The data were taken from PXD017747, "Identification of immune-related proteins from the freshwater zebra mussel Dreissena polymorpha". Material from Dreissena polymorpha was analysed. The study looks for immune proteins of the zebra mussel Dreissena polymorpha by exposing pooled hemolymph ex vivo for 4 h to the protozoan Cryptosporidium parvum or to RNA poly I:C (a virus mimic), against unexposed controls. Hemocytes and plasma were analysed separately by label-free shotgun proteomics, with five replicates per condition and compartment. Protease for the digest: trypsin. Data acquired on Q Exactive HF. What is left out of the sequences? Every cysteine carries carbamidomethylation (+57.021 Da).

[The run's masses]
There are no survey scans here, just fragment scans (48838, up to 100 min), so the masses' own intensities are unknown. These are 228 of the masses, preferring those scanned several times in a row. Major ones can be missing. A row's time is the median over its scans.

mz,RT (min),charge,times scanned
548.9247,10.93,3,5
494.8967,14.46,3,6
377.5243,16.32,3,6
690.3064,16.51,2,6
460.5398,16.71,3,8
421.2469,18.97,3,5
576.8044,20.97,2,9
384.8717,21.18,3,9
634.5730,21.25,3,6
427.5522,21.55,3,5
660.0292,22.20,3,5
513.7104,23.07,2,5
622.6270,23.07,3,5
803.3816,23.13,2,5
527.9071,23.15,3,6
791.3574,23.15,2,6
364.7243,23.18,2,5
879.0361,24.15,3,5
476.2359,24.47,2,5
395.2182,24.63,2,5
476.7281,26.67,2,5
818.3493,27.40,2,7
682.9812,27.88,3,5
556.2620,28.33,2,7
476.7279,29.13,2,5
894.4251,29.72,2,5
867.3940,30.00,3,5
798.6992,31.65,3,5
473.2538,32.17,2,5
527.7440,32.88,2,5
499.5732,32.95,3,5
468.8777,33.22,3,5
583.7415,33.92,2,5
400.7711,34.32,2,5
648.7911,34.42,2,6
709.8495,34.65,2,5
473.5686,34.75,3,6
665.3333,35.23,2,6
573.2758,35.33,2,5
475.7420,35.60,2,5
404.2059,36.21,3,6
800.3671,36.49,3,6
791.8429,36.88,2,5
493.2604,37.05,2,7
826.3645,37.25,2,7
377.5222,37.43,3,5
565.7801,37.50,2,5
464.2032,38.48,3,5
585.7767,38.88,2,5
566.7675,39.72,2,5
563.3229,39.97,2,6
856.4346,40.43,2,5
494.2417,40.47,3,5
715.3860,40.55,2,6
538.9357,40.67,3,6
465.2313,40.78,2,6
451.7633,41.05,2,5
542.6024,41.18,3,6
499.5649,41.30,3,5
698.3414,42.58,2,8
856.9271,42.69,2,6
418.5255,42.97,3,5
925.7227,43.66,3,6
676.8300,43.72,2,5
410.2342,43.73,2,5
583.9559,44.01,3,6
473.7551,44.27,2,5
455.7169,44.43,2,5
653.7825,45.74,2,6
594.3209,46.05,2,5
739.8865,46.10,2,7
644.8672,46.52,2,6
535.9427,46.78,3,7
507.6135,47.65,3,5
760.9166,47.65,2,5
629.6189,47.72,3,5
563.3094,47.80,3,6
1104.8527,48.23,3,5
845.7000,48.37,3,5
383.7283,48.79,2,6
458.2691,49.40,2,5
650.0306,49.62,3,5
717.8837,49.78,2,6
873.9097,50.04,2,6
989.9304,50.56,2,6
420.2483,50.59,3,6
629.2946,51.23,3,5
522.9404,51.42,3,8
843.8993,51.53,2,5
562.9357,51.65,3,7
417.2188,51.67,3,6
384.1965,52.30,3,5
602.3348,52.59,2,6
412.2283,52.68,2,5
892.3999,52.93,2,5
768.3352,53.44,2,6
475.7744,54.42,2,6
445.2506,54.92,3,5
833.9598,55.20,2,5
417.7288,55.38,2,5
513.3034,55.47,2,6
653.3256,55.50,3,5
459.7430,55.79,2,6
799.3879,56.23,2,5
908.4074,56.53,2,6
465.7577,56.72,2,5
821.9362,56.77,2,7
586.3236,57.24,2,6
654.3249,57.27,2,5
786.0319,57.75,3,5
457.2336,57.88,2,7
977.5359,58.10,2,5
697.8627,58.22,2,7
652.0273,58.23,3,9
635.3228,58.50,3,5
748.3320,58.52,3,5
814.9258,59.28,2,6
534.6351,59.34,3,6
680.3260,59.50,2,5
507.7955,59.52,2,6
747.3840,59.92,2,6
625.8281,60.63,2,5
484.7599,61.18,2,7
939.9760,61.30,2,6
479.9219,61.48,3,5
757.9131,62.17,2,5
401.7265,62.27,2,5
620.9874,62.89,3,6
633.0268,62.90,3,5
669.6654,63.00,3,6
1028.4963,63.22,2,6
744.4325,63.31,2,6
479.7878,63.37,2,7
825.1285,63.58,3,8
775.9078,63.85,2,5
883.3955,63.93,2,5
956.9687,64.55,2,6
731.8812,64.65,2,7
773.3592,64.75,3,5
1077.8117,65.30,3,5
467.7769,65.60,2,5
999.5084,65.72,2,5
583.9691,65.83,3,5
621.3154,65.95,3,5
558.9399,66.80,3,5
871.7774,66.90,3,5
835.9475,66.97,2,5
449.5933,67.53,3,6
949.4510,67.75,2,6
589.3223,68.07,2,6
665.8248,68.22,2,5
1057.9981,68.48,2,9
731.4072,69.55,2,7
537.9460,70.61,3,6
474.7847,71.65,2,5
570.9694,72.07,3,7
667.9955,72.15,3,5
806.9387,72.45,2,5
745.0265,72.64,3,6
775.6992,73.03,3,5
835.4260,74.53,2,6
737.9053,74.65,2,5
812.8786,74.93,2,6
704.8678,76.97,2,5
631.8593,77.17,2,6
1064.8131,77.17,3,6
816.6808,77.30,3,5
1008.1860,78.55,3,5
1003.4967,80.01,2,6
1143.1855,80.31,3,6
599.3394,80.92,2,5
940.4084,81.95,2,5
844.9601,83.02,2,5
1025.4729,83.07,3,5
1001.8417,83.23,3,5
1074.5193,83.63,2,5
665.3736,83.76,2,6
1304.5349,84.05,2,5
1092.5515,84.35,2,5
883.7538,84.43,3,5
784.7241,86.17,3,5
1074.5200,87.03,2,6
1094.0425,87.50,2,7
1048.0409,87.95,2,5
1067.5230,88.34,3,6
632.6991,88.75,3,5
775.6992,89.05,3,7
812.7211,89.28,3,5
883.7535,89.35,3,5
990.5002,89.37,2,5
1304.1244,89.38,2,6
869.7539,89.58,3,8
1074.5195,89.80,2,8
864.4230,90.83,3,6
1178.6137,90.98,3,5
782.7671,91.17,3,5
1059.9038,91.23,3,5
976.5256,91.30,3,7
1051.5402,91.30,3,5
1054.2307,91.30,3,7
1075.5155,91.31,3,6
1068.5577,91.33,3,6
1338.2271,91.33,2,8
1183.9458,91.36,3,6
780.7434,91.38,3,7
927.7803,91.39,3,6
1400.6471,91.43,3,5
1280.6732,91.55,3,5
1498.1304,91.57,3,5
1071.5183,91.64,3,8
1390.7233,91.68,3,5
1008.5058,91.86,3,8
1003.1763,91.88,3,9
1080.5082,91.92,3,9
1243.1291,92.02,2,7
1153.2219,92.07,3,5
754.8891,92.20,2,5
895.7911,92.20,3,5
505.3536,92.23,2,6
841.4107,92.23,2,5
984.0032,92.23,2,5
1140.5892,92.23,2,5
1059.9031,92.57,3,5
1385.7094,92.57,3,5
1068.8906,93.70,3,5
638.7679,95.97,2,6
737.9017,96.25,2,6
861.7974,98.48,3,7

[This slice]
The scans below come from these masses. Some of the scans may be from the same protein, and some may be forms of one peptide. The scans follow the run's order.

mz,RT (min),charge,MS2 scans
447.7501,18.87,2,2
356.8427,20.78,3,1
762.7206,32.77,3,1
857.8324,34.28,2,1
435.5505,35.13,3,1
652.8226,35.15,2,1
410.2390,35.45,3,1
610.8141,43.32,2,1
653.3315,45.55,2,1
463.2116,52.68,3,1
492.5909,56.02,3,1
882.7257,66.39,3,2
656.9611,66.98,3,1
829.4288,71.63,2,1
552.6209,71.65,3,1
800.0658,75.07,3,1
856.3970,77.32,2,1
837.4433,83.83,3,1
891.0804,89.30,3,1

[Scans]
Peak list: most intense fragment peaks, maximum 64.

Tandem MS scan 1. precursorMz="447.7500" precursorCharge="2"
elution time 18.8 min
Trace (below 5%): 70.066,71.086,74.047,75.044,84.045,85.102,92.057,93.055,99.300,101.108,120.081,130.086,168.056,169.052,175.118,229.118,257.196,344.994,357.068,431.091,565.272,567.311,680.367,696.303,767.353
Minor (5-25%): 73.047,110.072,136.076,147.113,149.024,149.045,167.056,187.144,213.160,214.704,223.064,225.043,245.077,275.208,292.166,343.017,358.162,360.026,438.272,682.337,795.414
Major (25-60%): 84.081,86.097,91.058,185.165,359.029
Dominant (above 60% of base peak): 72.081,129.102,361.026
Best hit: VLDEYKK
ID confidence: very strong
From: Arginine kinase (DPMN_086967, A0A9D4KTA2)
Peak annotations: 72.08 (imm(V)), 129.10 (y1-H2O), 86.10 (imm(L/I)), 185.17 (a2), 84.08 (imm(K-NH3)), 682.34 (y5), 136.08 (imm(Y)), 147.11 (y1), 275.21 (y2), 213.16 (b2), 358.16 (LDE internal), 438.27 (y3), 795.41 (y6), 567.31 (y4), 130.09 (y1-NH3), 257.20 (y2-H2O), 101.11 (imm(K)), 84.05 (imm(E-H2O))

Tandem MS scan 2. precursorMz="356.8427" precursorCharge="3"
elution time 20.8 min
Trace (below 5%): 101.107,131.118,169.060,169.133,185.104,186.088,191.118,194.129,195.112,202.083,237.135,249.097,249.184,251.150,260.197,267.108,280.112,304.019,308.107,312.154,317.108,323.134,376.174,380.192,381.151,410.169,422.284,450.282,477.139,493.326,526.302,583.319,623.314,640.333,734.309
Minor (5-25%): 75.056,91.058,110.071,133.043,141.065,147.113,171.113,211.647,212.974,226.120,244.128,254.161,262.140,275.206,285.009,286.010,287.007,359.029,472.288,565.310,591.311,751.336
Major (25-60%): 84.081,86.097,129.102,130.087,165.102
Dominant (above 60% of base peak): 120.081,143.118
Best hit: GIFCSNDKK
ID confidence: strong
From: Arginine kinase (DPMN_086967, A0A9D4KTA2)
Peak annotations: 120.08 (imm(F)), 143.12 (a2), 86.10 (imm(L/I)), 129.10 (y1-H2O), 84.08 (imm(K-NH3)), 130.09 (y1-NH3), 147.11 (y1), 591.31 (y5), 275.21 (y2), 751.34 (y6), 244.13 (y4-NH3++), 133.04 (imm(C(cam))), 171.11 (b2), 477.14 (CSND internal), 280.11 (FC-CO internal), 308.11 (FC internal), 376.17 (y6++), 317.11 (SND internal), 734.31 (y6-NH3), 101.11 (imm(K)), 202.08 (SN internal)

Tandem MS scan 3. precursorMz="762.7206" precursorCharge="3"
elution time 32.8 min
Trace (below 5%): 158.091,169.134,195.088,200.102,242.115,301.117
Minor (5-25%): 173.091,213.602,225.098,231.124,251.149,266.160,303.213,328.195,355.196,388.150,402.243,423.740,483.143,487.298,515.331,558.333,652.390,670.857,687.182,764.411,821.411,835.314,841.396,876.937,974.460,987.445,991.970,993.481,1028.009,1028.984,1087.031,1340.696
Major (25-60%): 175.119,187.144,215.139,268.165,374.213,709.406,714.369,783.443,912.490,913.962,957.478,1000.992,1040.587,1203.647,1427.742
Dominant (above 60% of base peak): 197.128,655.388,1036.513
Best hit: LTASSGQDVSHYKEQPAIAQR
ID confidence: very strong
From: Fibrinogen C-terminal domain-containing protein (DPMN_157166, A0A9D4EEY0)
Peak annotations: 655.39 (y6), 197.13 (b2-H2O), 1036.51 (y19++), 187.14 (a2), 215.14 (b2), 1040.59 (y9), 912.49 (y8), 1203.65 (y10), 913.96 (y16++), 268.17 (b3-H2O), 175.12 (y1), 1000.99 (y18++), 957.48 (y17++), 783.44 (y7), 1427.74 (y12), 374.21 (y3), 714.37 (y12++), 173.09 (TA internal), 1028.01 (y19-NH3++), 1340.70 (y11), 670.86 (y11++), 821.41 (y14++), 1087.03 (y20++), 328.20 (y6++), 876.94 (y15-NH3++), 355.20 (b4-H2O), 558.33 (y5), 487.30 (y4), 225.10 (SH internal), 841.40 (b9-H2O), 991.97 (y18-H2O++), 158.09 (y1-NH3), 200.10 (AQ internal)

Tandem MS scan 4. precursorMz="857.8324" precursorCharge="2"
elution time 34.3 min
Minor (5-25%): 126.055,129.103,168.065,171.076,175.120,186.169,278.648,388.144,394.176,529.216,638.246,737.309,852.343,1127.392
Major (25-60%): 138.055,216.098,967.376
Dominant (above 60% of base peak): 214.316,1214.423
Best hit: NTDGLSCDDVDECSK
ID confidence: very strong
From: Uncharacterized protein (DPMN_160274, A0A9D4IRH2)
Peak annotations: 1214.42 (y10), 216.10 (b2), 967.38 (y8), 852.34 (y7), 638.25 (y5), 737.31 (y6), 1127.39 (y9), 394.18 (y3), 388.14 (b4), 129.10 (y1-H2O)

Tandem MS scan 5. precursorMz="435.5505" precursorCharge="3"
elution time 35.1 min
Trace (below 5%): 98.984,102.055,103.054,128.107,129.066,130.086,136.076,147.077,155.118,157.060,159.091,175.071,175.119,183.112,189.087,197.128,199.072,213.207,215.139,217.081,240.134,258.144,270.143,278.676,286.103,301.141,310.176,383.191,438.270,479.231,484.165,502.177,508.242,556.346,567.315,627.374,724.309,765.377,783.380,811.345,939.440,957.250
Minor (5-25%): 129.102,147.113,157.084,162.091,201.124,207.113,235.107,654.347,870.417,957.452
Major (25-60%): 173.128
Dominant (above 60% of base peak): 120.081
Best hit: FSISSESEKYK
ID confidence: very strong
From: Fibrinogen C-terminal domain-containing protein (DPMN_157166, A0A9D4EEY0)
Peak annotations: 120.08 (imm(F)), 173.13 (SI-CO internal), 129.10 (y1-H2O), 957.45 (y8), 207.11 (a2), 201.12 (SI internal), 870.42 (y7), 654.35 (y5), 147.11 (y1), 235.11 (b2), 102.06 (imm(E)), 783.38 (y6), 310.18 (y2), 479.23 (y8++), 438.27 (y3), 147.08 (y2-NH3++), 217.08 (SE internal), 130.09 (y1-NH3), 240.13 (EK-H2O internal), 175.07 (SS internal), 136.08 (imm(Y)), 765.38 (y6-H2O), 567.32 (y4), 157.06 (SS-H2O internal), 189.09 (SE-CO internal), 199.07 (SE-H2O internal), 183.11 (SI-H2O internal), 939.44 (y8-H2O), 258.14 (EK internal), 383.19 (y6-H2O++), 508.24 (SEKY internal)

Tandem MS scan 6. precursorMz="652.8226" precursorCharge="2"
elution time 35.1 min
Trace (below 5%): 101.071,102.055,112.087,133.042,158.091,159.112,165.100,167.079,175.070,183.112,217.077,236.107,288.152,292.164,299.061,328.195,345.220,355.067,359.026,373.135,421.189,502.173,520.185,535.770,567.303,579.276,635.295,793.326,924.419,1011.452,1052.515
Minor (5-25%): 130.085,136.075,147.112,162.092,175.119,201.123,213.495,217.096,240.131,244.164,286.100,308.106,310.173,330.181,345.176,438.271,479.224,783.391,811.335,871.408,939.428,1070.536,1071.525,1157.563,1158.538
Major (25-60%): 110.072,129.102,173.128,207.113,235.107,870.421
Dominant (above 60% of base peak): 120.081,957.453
Same neutral mass as scan 5, at another charge and at about the same time. Recurring here: scan 5's y1, y2, y3, y4, y6, y7, y8 and y8++.
Best hit: FSISSESEKYK
ID confidence: very strong
From: Fibrinogen C-terminal domain-containing protein (DPMN_157166, A0A9D4EEY0)
Peak annotations: 957.45 (y8), 120.08 (imm(F)), 129.10 (y1-H2O), 207.11 (a2), 235.11 (b2), 173.13 (SI-CO internal), 870.42 (y7), 1070.54 (y9), 330.18 (b3-H2O), 201.12 (SI internal), 438.27 (y3), 1157.56 (y10), 783.39 (y6), 147.11 (y1), 130.09 (y1-NH3), 217.10 (b2-H2O), 310.17 (y2), 479.22 (y8++), 939.43 (y8-H2O), 136.08 (imm(Y)), 1158.54 (b10), 345.18 (SEK internal), 102.06 (imm(E)), 1052.52 (y9-H2O), 535.77 (y9++), 183.11 (SI-H2O internal), 292.16 (y2-H2O), 175.07 (SS internal), 567.30 (y4)

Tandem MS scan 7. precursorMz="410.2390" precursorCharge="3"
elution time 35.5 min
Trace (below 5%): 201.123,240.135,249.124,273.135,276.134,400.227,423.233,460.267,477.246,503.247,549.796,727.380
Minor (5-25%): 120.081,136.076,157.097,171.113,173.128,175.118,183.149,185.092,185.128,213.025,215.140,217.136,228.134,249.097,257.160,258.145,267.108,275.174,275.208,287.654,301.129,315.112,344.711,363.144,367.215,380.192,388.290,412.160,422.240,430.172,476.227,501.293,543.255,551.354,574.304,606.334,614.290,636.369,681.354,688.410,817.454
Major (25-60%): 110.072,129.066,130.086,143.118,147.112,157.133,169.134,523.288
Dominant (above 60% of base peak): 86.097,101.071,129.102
Best hit: GAVAIEHYLKK
ID confidence: very strong
From: Arginine kinase (DPMN_086967, A0A9D4KTA2)
Peak annotations: 86.10 (imm(L/I)), 129.10 (y1-H2O), 101.07 (a2), 110.07 (imm(H)), 147.11 (y1), 130.09 (y1-NH3), 523.29 (b6-H2O), 129.07 (b2), 430.17 (EHY internal), 817.45 (y6), 688.41 (y5), 275.21 (y2), 543.26 (IEHY internal), 501.29 (y8++), 551.35 (y4), 344.71 (y5++), 412.16 (EHY-H2O internal), 136.08 (imm(Y)), 388.29 (y3), 380.19 (IEH internal), 228.13 (b3), 400.23 (y6-H2O++)

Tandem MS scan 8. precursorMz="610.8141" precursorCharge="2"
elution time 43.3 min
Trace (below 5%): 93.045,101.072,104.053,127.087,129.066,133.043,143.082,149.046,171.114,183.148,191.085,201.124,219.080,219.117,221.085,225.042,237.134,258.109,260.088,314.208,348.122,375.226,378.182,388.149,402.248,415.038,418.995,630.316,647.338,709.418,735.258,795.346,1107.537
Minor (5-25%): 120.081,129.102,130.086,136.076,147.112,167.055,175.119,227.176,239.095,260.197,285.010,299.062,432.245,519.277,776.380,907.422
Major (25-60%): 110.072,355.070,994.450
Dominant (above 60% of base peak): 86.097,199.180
Best hit: IISMEQSGDIK
ID confidence: very strong
From: Arginine kinase (DPMN_086967, A0A9D4KTA2)
Peak annotations: 86.10 (imm(L/I)), 199.18 (a2), 994.45 (y9), 129.10 (y1-H2O), 260.20 (y2), 227.18 (b2), 147.11 (y1), 519.28 (y5), 776.38 (y7), 907.42 (y8), 130.09 (y1-NH3), 432.25 (y4), 630.32 (y6-NH3), 260.09 (SGD internal), 647.34 (y6), 201.12 (IS internal), 219.08 (SM internal), 1107.54 (y10), 348.12 (SME internal), 258.11 (EQ internal), 101.07 (imm(Q)), 314.21 (b3), 388.15 (QSGD internal), 375.23 (y3), 104.05 (imm(M)), 191.09 (SM-CO internal)

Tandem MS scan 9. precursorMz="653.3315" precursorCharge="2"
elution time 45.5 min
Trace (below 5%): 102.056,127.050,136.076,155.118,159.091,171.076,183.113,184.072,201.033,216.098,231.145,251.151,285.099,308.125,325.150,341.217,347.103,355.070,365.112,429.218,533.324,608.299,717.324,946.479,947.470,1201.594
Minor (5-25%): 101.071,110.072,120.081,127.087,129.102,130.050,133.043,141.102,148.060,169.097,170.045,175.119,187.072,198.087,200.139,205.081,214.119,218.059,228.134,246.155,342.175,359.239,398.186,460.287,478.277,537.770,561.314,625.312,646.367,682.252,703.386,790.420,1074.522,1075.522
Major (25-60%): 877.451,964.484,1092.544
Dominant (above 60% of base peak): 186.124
Best hit: NVQSSSGWTIAR
ID confidence: very strong
From: Arginine kinase (DPMN_086967, A0A9D4KTA2)
Peak annotations: 186.12 (a2), 964.48 (y9), 1092.54 (y10), 877.45 (y8), 200.14 (VQ-CO internal), 214.12 (b2), 101.07 (imm(Q)), 790.42 (y7), 703.39 (y6), 460.29 (y4), 175.12 (y1), 1075.52 (y10-NH3), 537.77 (y10-H2O++), 246.16 (y2), 228.13 (VQ internal), 342.18 (b3), 1074.52 (y10-H2O), 646.37 (y5), 359.24 (y3), 198.09 (QS-H2O internal), 325.15 (b3-NH3), 216.10 (QS internal), 159.09 (imm(W)), 946.48 (y9-H2O)

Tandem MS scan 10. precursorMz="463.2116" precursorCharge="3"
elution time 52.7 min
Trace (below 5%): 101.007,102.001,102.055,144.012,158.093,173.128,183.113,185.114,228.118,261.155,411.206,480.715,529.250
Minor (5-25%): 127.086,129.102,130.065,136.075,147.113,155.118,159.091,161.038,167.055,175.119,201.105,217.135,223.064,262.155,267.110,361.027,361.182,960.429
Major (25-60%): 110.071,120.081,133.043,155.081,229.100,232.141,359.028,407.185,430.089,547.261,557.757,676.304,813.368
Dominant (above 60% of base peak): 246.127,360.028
Best hit: CLGPFHEWEGR
ID confidence: very strong
From: Glycogen debranching enzyme glucanotransferase domain-containing protein (DPMN_157297, A0A9D4INP3)
Peak annotations: 246.13 (a2), 110.07 (imm(H)), 676.30 (y5), 120.08 (imm(F)), 547.26 (y4), 813.37 (y6), 133.04 (a1), 232.14 (y2), 557.76 (y9++), 407.19 (y6++), 155.08 (GP internal), 127.09 (GP-CO internal), 159.09 (imm(W)), 960.43 (y7), 175.12 (y1), 361.18 (y3), 267.11 (HE internal), 529.25 (y8++), 480.72 (y7++), 158.09 (y1-NH3), 102.06 (imm(E))

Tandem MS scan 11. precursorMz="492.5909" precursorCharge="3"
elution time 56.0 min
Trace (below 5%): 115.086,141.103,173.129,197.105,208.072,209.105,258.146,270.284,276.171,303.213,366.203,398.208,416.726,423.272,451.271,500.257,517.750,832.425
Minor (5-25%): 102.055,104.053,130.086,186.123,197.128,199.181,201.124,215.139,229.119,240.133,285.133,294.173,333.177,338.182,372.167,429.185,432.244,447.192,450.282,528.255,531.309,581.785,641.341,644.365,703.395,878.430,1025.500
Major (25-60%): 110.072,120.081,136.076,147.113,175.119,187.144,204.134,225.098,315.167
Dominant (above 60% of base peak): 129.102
Best hit: ILSHFSMEVVEGK
ID confidence: very strong
From: Glycogen debranching enzyme glucanotransferase domain-containing protein (DPMN_157297, A0A9D4INP3)
Peak annotations: 129.10 (y1-H2O), 120.08 (imm(F)), 110.07 (imm(H)), 204.13 (y2), 315.17 (y3-H2O), 225.10 (SH internal), 147.11 (y1), 199.18 (a2), 432.24 (y4), 201.12 (LS internal), 333.18 (y3), 104.05 (imm(M)), 130.09 (y1-NH3), 285.13 (HF internal), 878.43 (y8), 229.12 (EV internal), 186.12 (y2-H2O), 338.18 (LSH internal), 102.06 (imm(E)), 531.31 (y5), 1025.50 (y9), 372.17 (SHF internal), 447.19 (SMEV internal), 581.79 (y10++), 451.27 (b4), 173.13 (LS-CO internal), 423.27 (a4), 197.11 (SH-CO internal)

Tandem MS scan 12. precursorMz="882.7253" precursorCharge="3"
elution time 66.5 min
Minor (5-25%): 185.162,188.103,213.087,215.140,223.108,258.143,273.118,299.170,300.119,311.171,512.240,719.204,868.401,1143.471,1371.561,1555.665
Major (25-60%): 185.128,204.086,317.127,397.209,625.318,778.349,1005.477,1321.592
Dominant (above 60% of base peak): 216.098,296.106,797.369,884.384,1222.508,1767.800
Best hit: AINTGVCYPDSFVGCHAGDLDSYK
ID confidence: very strong
From: Arginine kinase (DPMN_086967, A0A9D4KTA2)
Peak annotations: 1222.51 (y11), 884.38 (y16++), 216.10 (NT internal), 797.37 (y7), 1321.59 (y12), 185.13 (b2), 778.35 (y14++), 317.13 (GVC internal), 625.32 (y5), 1005.48 (y9), 397.21 (y3), 1555.67 (y14), 868.40 (y8), 188.10 (NT-CO internal), 273.12 (NTG internal), 299.17 (b3), 300.12 (PDS internal), 258.14 (TGV internal), 213.09 (PD internal), 512.24 (y4)

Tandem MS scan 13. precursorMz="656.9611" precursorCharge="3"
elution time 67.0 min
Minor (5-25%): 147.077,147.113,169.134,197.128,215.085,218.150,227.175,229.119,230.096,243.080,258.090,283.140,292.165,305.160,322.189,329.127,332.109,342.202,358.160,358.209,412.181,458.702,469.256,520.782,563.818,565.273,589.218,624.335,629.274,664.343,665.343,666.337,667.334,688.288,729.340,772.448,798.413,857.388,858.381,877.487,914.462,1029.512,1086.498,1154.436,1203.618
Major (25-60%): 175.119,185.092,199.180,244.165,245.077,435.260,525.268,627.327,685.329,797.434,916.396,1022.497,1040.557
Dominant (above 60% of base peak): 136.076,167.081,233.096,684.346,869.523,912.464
Best hit: EMSSSDEYKDLGGTFFR
ID confidence: very strong
From: Arginine kinase (DPMN_086967, A0A9D4KTA2)
Peak annotations: 684.35 (y6), 912.46 (y8), 136.08 (imm(Y)), 233.10 (a2), 797.43 (y7), 175.12 (y1), 1040.56 (y9), 627.33 (y5), 243.08 (b2-H2O), 1154.44 (b10-H2O), 1203.62 (y10), 332.11 (SDE internal), 469.26 (y3), 322.19 (y2), 520.78 (y9++), 666.34 (y6-H2O), 305.16 (y2-NH3)

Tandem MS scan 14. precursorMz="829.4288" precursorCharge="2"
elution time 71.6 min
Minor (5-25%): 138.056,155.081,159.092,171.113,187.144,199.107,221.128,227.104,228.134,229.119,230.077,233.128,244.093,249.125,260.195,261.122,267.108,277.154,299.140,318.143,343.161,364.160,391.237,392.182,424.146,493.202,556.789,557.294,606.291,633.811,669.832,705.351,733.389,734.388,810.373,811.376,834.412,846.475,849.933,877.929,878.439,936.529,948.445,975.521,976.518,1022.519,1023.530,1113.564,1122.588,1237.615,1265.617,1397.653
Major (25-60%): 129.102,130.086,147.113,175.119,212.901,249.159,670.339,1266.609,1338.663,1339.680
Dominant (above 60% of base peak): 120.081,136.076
Best hit: LGFPEHELVQDMIK with an M+2 precursor
ID confidence: very strong
From: Arginine kinase (DPMN_086967, A0A9D4KTA2)
Peak annotations: 120.08 (imm(F)), 147.11 (y1), 129.10 (y1-H2O), 670.34 (y11++ iso1), 130.09 (y1-NH3), 1266.61 (b11 iso1), 1338.66 (y11), 976.52 (y8 iso1), 557.29 (y9++ iso1), 260.20 (y2), 343.16 (VQD internal), 811.38 (b7 iso1), 171.11 (b2), 1237.62 (a11), 669.83 (y11++), 391.24 (y3), 1023.53 (b9 iso1), 493.20 (PEHE internal), 846.48 (y7), 734.39 (y6 iso1), 364.16 (PEH internal), 1022.52 (b9), 705.35 (PEHELV internal), 556.79 (y9++), 810.37 (b7), 1265.62 (b11), 975.52 (y8), 733.39 (y6)

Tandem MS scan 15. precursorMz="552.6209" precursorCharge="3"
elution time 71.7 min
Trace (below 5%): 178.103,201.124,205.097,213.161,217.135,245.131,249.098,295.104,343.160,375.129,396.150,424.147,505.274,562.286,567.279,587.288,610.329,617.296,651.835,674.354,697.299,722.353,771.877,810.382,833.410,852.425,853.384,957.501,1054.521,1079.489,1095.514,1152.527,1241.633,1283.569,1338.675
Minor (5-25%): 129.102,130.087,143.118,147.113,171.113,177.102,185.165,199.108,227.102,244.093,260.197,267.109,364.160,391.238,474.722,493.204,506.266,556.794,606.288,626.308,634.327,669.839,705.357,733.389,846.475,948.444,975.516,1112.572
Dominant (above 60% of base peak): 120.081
Best hit: LGFPEHELVQDMIK
ID confidence: very strong
From: Arginine kinase (DPMN_086967, A0A9D4KTA2)
Peak annotations: 120.08 (imm(F)), 177.10 (GF-CO internal), 147.11 (y1), 556.79 (y9++), 669.84 (y11++), 129.10 (y1-H2O), 130.09 (y1-NH3), 846.48 (y7), 975.52 (y8), 171.11 (b2), 260.20 (y2), 267.11 (EH internal), 733.39 (y6), 606.29 (PEHEL internal), 1112.57 (y9), 634.33 (y5), 705.36 (PEHELV internal), 391.24 (y3), 227.10 (PE internal), 199.11 (PE-CO internal), 506.27 (y4), 185.17 (LV-CO internal), 364.16 (PEH internal), 244.09 (QD internal), 493.20 (PEHE internal), 143.12 (a2), 249.10 (EH-H2O internal), 205.10 (GF internal), 1241.63 (y10), 617.30 (y5-NH3), 217.14 (FP-CO internal), 810.38 (b7), 1338.68 (y11), 343.16 (VQD internal), 957.50 (y8-H2O), 245.13 (FP internal), 178.10 (GF-CO internal iso1), 213.16 (LV internal), 771.88 (y13++), 396.15 (EHE internal), 567.28 (b10-NH3++)

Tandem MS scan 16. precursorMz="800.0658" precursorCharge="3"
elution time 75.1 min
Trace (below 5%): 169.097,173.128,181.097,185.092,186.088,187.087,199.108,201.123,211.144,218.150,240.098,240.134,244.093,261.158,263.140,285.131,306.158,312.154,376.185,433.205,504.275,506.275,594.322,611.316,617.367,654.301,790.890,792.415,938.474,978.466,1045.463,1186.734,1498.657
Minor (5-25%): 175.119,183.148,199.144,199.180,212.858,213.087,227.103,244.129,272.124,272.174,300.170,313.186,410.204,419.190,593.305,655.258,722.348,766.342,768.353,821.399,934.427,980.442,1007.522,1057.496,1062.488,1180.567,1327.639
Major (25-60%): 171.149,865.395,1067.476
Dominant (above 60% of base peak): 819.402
Best hit: IKLDFLTTTSSEQDPESSIMR
ID confidence: strong
From: Uncharacterized protein (DPMN_160274, A0A9D4IRH2)
Peak annotations: 819.40 (y7), 593.31 (y5), 934.43 (y8), 175.12 (y1), 722.35 (y6), 410.20 (y7++), 1062.49 (y9), 1045.46 (y9-NH3), 376.19 (LDF internal), 506.28 (y4), 306.16 (y2), 617.37 (b5)

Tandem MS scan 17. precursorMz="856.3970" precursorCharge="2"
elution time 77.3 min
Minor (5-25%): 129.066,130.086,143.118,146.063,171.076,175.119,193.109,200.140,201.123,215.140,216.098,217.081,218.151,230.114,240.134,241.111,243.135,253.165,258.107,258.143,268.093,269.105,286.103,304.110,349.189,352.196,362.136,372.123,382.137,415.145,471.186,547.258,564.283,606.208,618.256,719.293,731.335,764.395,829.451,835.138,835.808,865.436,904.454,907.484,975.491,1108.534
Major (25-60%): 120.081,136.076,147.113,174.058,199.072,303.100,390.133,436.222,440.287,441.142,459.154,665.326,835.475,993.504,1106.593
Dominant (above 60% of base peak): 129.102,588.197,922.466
Best hit: [+42.0106]-MESSELAGTVTQSMAK
ID confidence: very strong
From: Arginine kinase (DPMN_086967, A0A9D4KTA2)
Peak annotations: 922.47 (y9), 588.20 (b5-H2O), 129.10 (y1-H2O), 390.13 (b3), 993.50 (y10), 303.10 (b2), 459.15 (b4-H2O), 174.06 (b1), 665.33 (y6), 147.11 (y1), 1106.59 (y11), 436.22 (y4), 199.07 (ES-H2O internal), 764.40 (y7), 606.21 (b5), 865.44 (y8), 130.09 (y1-NH3), 719.29 (b6), 372.12 (b3-H2O), 215.14 (EL-CO internal), 243.14 (EL internal), 217.08 (ES internal), 975.49 (y10-H2O), 564.28 (y5), 201.12 (y2-NH3), 904.45 (y9-H2O), 200.14 (y2-H2O), 146.06 (a1), 129.07 (AG internal), 547.26 (y5-NH3), 216.10 (QS internal), 362.14 (a3), 258.14 (GTV internal), 230.11 (TQ internal), 240.13 (GTV-H2O internal), 349.19 (y3), 218.15 (y2)

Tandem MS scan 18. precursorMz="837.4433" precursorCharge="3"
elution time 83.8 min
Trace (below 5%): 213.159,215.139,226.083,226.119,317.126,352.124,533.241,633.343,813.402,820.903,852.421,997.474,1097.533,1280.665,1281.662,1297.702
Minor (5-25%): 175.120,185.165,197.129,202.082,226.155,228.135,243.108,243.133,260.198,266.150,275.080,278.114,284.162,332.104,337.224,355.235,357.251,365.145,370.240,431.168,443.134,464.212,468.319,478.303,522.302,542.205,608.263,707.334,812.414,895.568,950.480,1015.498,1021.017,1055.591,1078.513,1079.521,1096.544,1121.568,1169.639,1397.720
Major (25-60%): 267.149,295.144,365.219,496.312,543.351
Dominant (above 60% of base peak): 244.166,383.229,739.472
Best hit: FFLGSVSNYVVQNCGVPVSVIPK
ID confidence: very strong
From: UspA domain-containing protein (DPMN_121496, A0A9D4GTN8)
Peak annotations: 739.47 (y7), 244.17 (y2), 383.23 (VPVS internal), 267.15 (a2), 496.31 (PVSVI internal), 295.14 (b2), 543.35 (y5), 895.57 (y9), 1169.64 (y11), 357.25 (y3), 284.16 (PVS internal), 370.24 (y7++), 1015.50 (b9), 1055.59 (y10), 266.15 (PVS-H2O internal), 226.16 (y2-H2O), 197.13 (VP internal), 228.14 (VQ internal), 275.08 (NC internal), 365.15 (SNY internal), 202.08 (SN internal), 243.11 (QN internal), 332.10 (NCG internal), 464.21 (VSNY internal), 1096.54 (b10-H2O), 185.17 (VI-CO internal), 278.11 (NY internal), 1281.66 (y12-NH3 iso1), 633.34 (b6-H2O), 852.42 (b8), 213.16 (VI internal), 1280.67 (y12-NH3), 1097.53 (b10-NH3), 997.47 (b9-H2O), 317.13 (CGV internal), 1297.70 (y12)

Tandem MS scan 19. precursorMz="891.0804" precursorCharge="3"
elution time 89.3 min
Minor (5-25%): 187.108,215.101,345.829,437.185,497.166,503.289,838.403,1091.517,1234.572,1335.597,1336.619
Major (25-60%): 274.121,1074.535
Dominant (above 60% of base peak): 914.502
Best hit: DVFM[+15.9949]SDPILGMITCCPSNLGTGLR with an M+1 precursor
ID confidence: weak
Alternatives: DVFMSDPILGM[+15.9949]ITCCPSNLGTGLR with an M+1 precursor - very weak
The doubt is over which residue is modified.
From: Arginine kinase (DPMN_086967, A0A9D4KTA2)
Peak annotations under the best match: 914.50 (y9), 1074.54 (y10), 1234.57 (y11), 1335.60 (y12), 1091.52 (b10), 187.11 (a2), 215.10 (b2), 503.29 (y5), 497.17 (FM[+15.9949]SD internal)

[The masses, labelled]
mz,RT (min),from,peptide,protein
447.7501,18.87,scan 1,VLDEYKK,Arginine kinase (A0A9D4KTA2)
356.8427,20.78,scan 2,GIFCSNDKK,Arginine kinase (A0A9D4KTA2)
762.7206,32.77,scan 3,LTASSGQDVSHYKEQPAIAQR,Fibrinogen C-terminal domain-containing protein (A0A9D4EEY0)
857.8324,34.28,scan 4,NTDGLSCDDVDECSK,Uncharacterized protein (A0A9D4IRH2)
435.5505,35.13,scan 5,FSISSESEKYK,Fibrinogen C-terminal domain-containing protein (A0A9D4EEY0)
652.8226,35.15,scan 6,FSISSESEKYK,Fibrinogen C-terminal domain-containing protein (A0A9D4EEY0)
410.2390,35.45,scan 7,GAVAIEHYLKK,Arginine kinase (A0A9D4KTA2)
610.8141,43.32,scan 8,IISMEQSGDIK,Arginine kinase (A0A9D4KTA2)
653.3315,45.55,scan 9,NVQSSSGWTIAR,Arginine kinase (A0A9D4KTA2)
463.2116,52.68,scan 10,CLGPFHEWEGR,Glycogen debranching enzyme glucanotransferase domain-containing protein (A0A9D4INP3)
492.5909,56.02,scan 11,ILSHFSMEVVEGK,Glycogen debranching enzyme glucanotransferase domain-containing protein (A0A9D4INP3)
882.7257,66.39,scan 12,AINTGVCYPDSFVGCHAGDLDSYK,Arginine kinase (A0A9D4KTA2)
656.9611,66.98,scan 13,EMSSSDEYKDLGGTFFR,Arginine kinase (A0A9D4KTA2)
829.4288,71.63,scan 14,LGFPEHELVQDMIK with an M+2 precursor,Arginine kinase (A0A9D4KTA2)
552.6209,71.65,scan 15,LGFPEHELVQDMIK,Arginine kinase (A0A9D4KTA2)
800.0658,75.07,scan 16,IKLDFLTTTSSEQDPESSIMR,Uncharacterized protein (A0A9D4IRH2)
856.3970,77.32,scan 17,[+42.0106]-MESSELAGTVTQSMAK,Arginine kinase (A0A9D4KTA2)
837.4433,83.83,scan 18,FFLGSVSNYVVQNCGVPVSVIPK,UspA domain-containing protein (A0A9D4GTN8)
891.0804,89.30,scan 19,DVFM[+15.9949]SDPILGMITCCPSNLGTGLR with an M+1 precursor (site uncertain),Arginine kinase (A0A9D4KTA2)

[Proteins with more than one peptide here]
- Scans 1, 2, 7, 8, 9, 12, 13, 14, 15, 17 and 19: 10 peptides of Arginine kinase (DPMN_086967, A0A9D4KTA2). These scans cover residues 1-16, 41-47, 68-103, 187-203, 243-251, 264-274, 283-293, 299-322 and 374-387 of its 401 residues.
- Scans 3, 5 and 6: 2 peptides of Fibrinogen C-terminal domain-containing protein (DPMN_157166, A0A9D4EEY0). These scans cover residues 87-107 and 369-379 of its 471 residues.
- Scans 4 and 16: 2 peptides of Uncharacterized protein (DPMN_160274, A0A9D4IRH2). These scans cover residues 128-148 and 706-720 of its 1000 residues.
- Scans 10 and 11: 2 peptides of Glycogen debranching enzyme glucanotransferase domain-containing protein (DPMN_157297, A0A9D4INP3). These scans cover residues 13-23 and 130-142 of its 162 residues.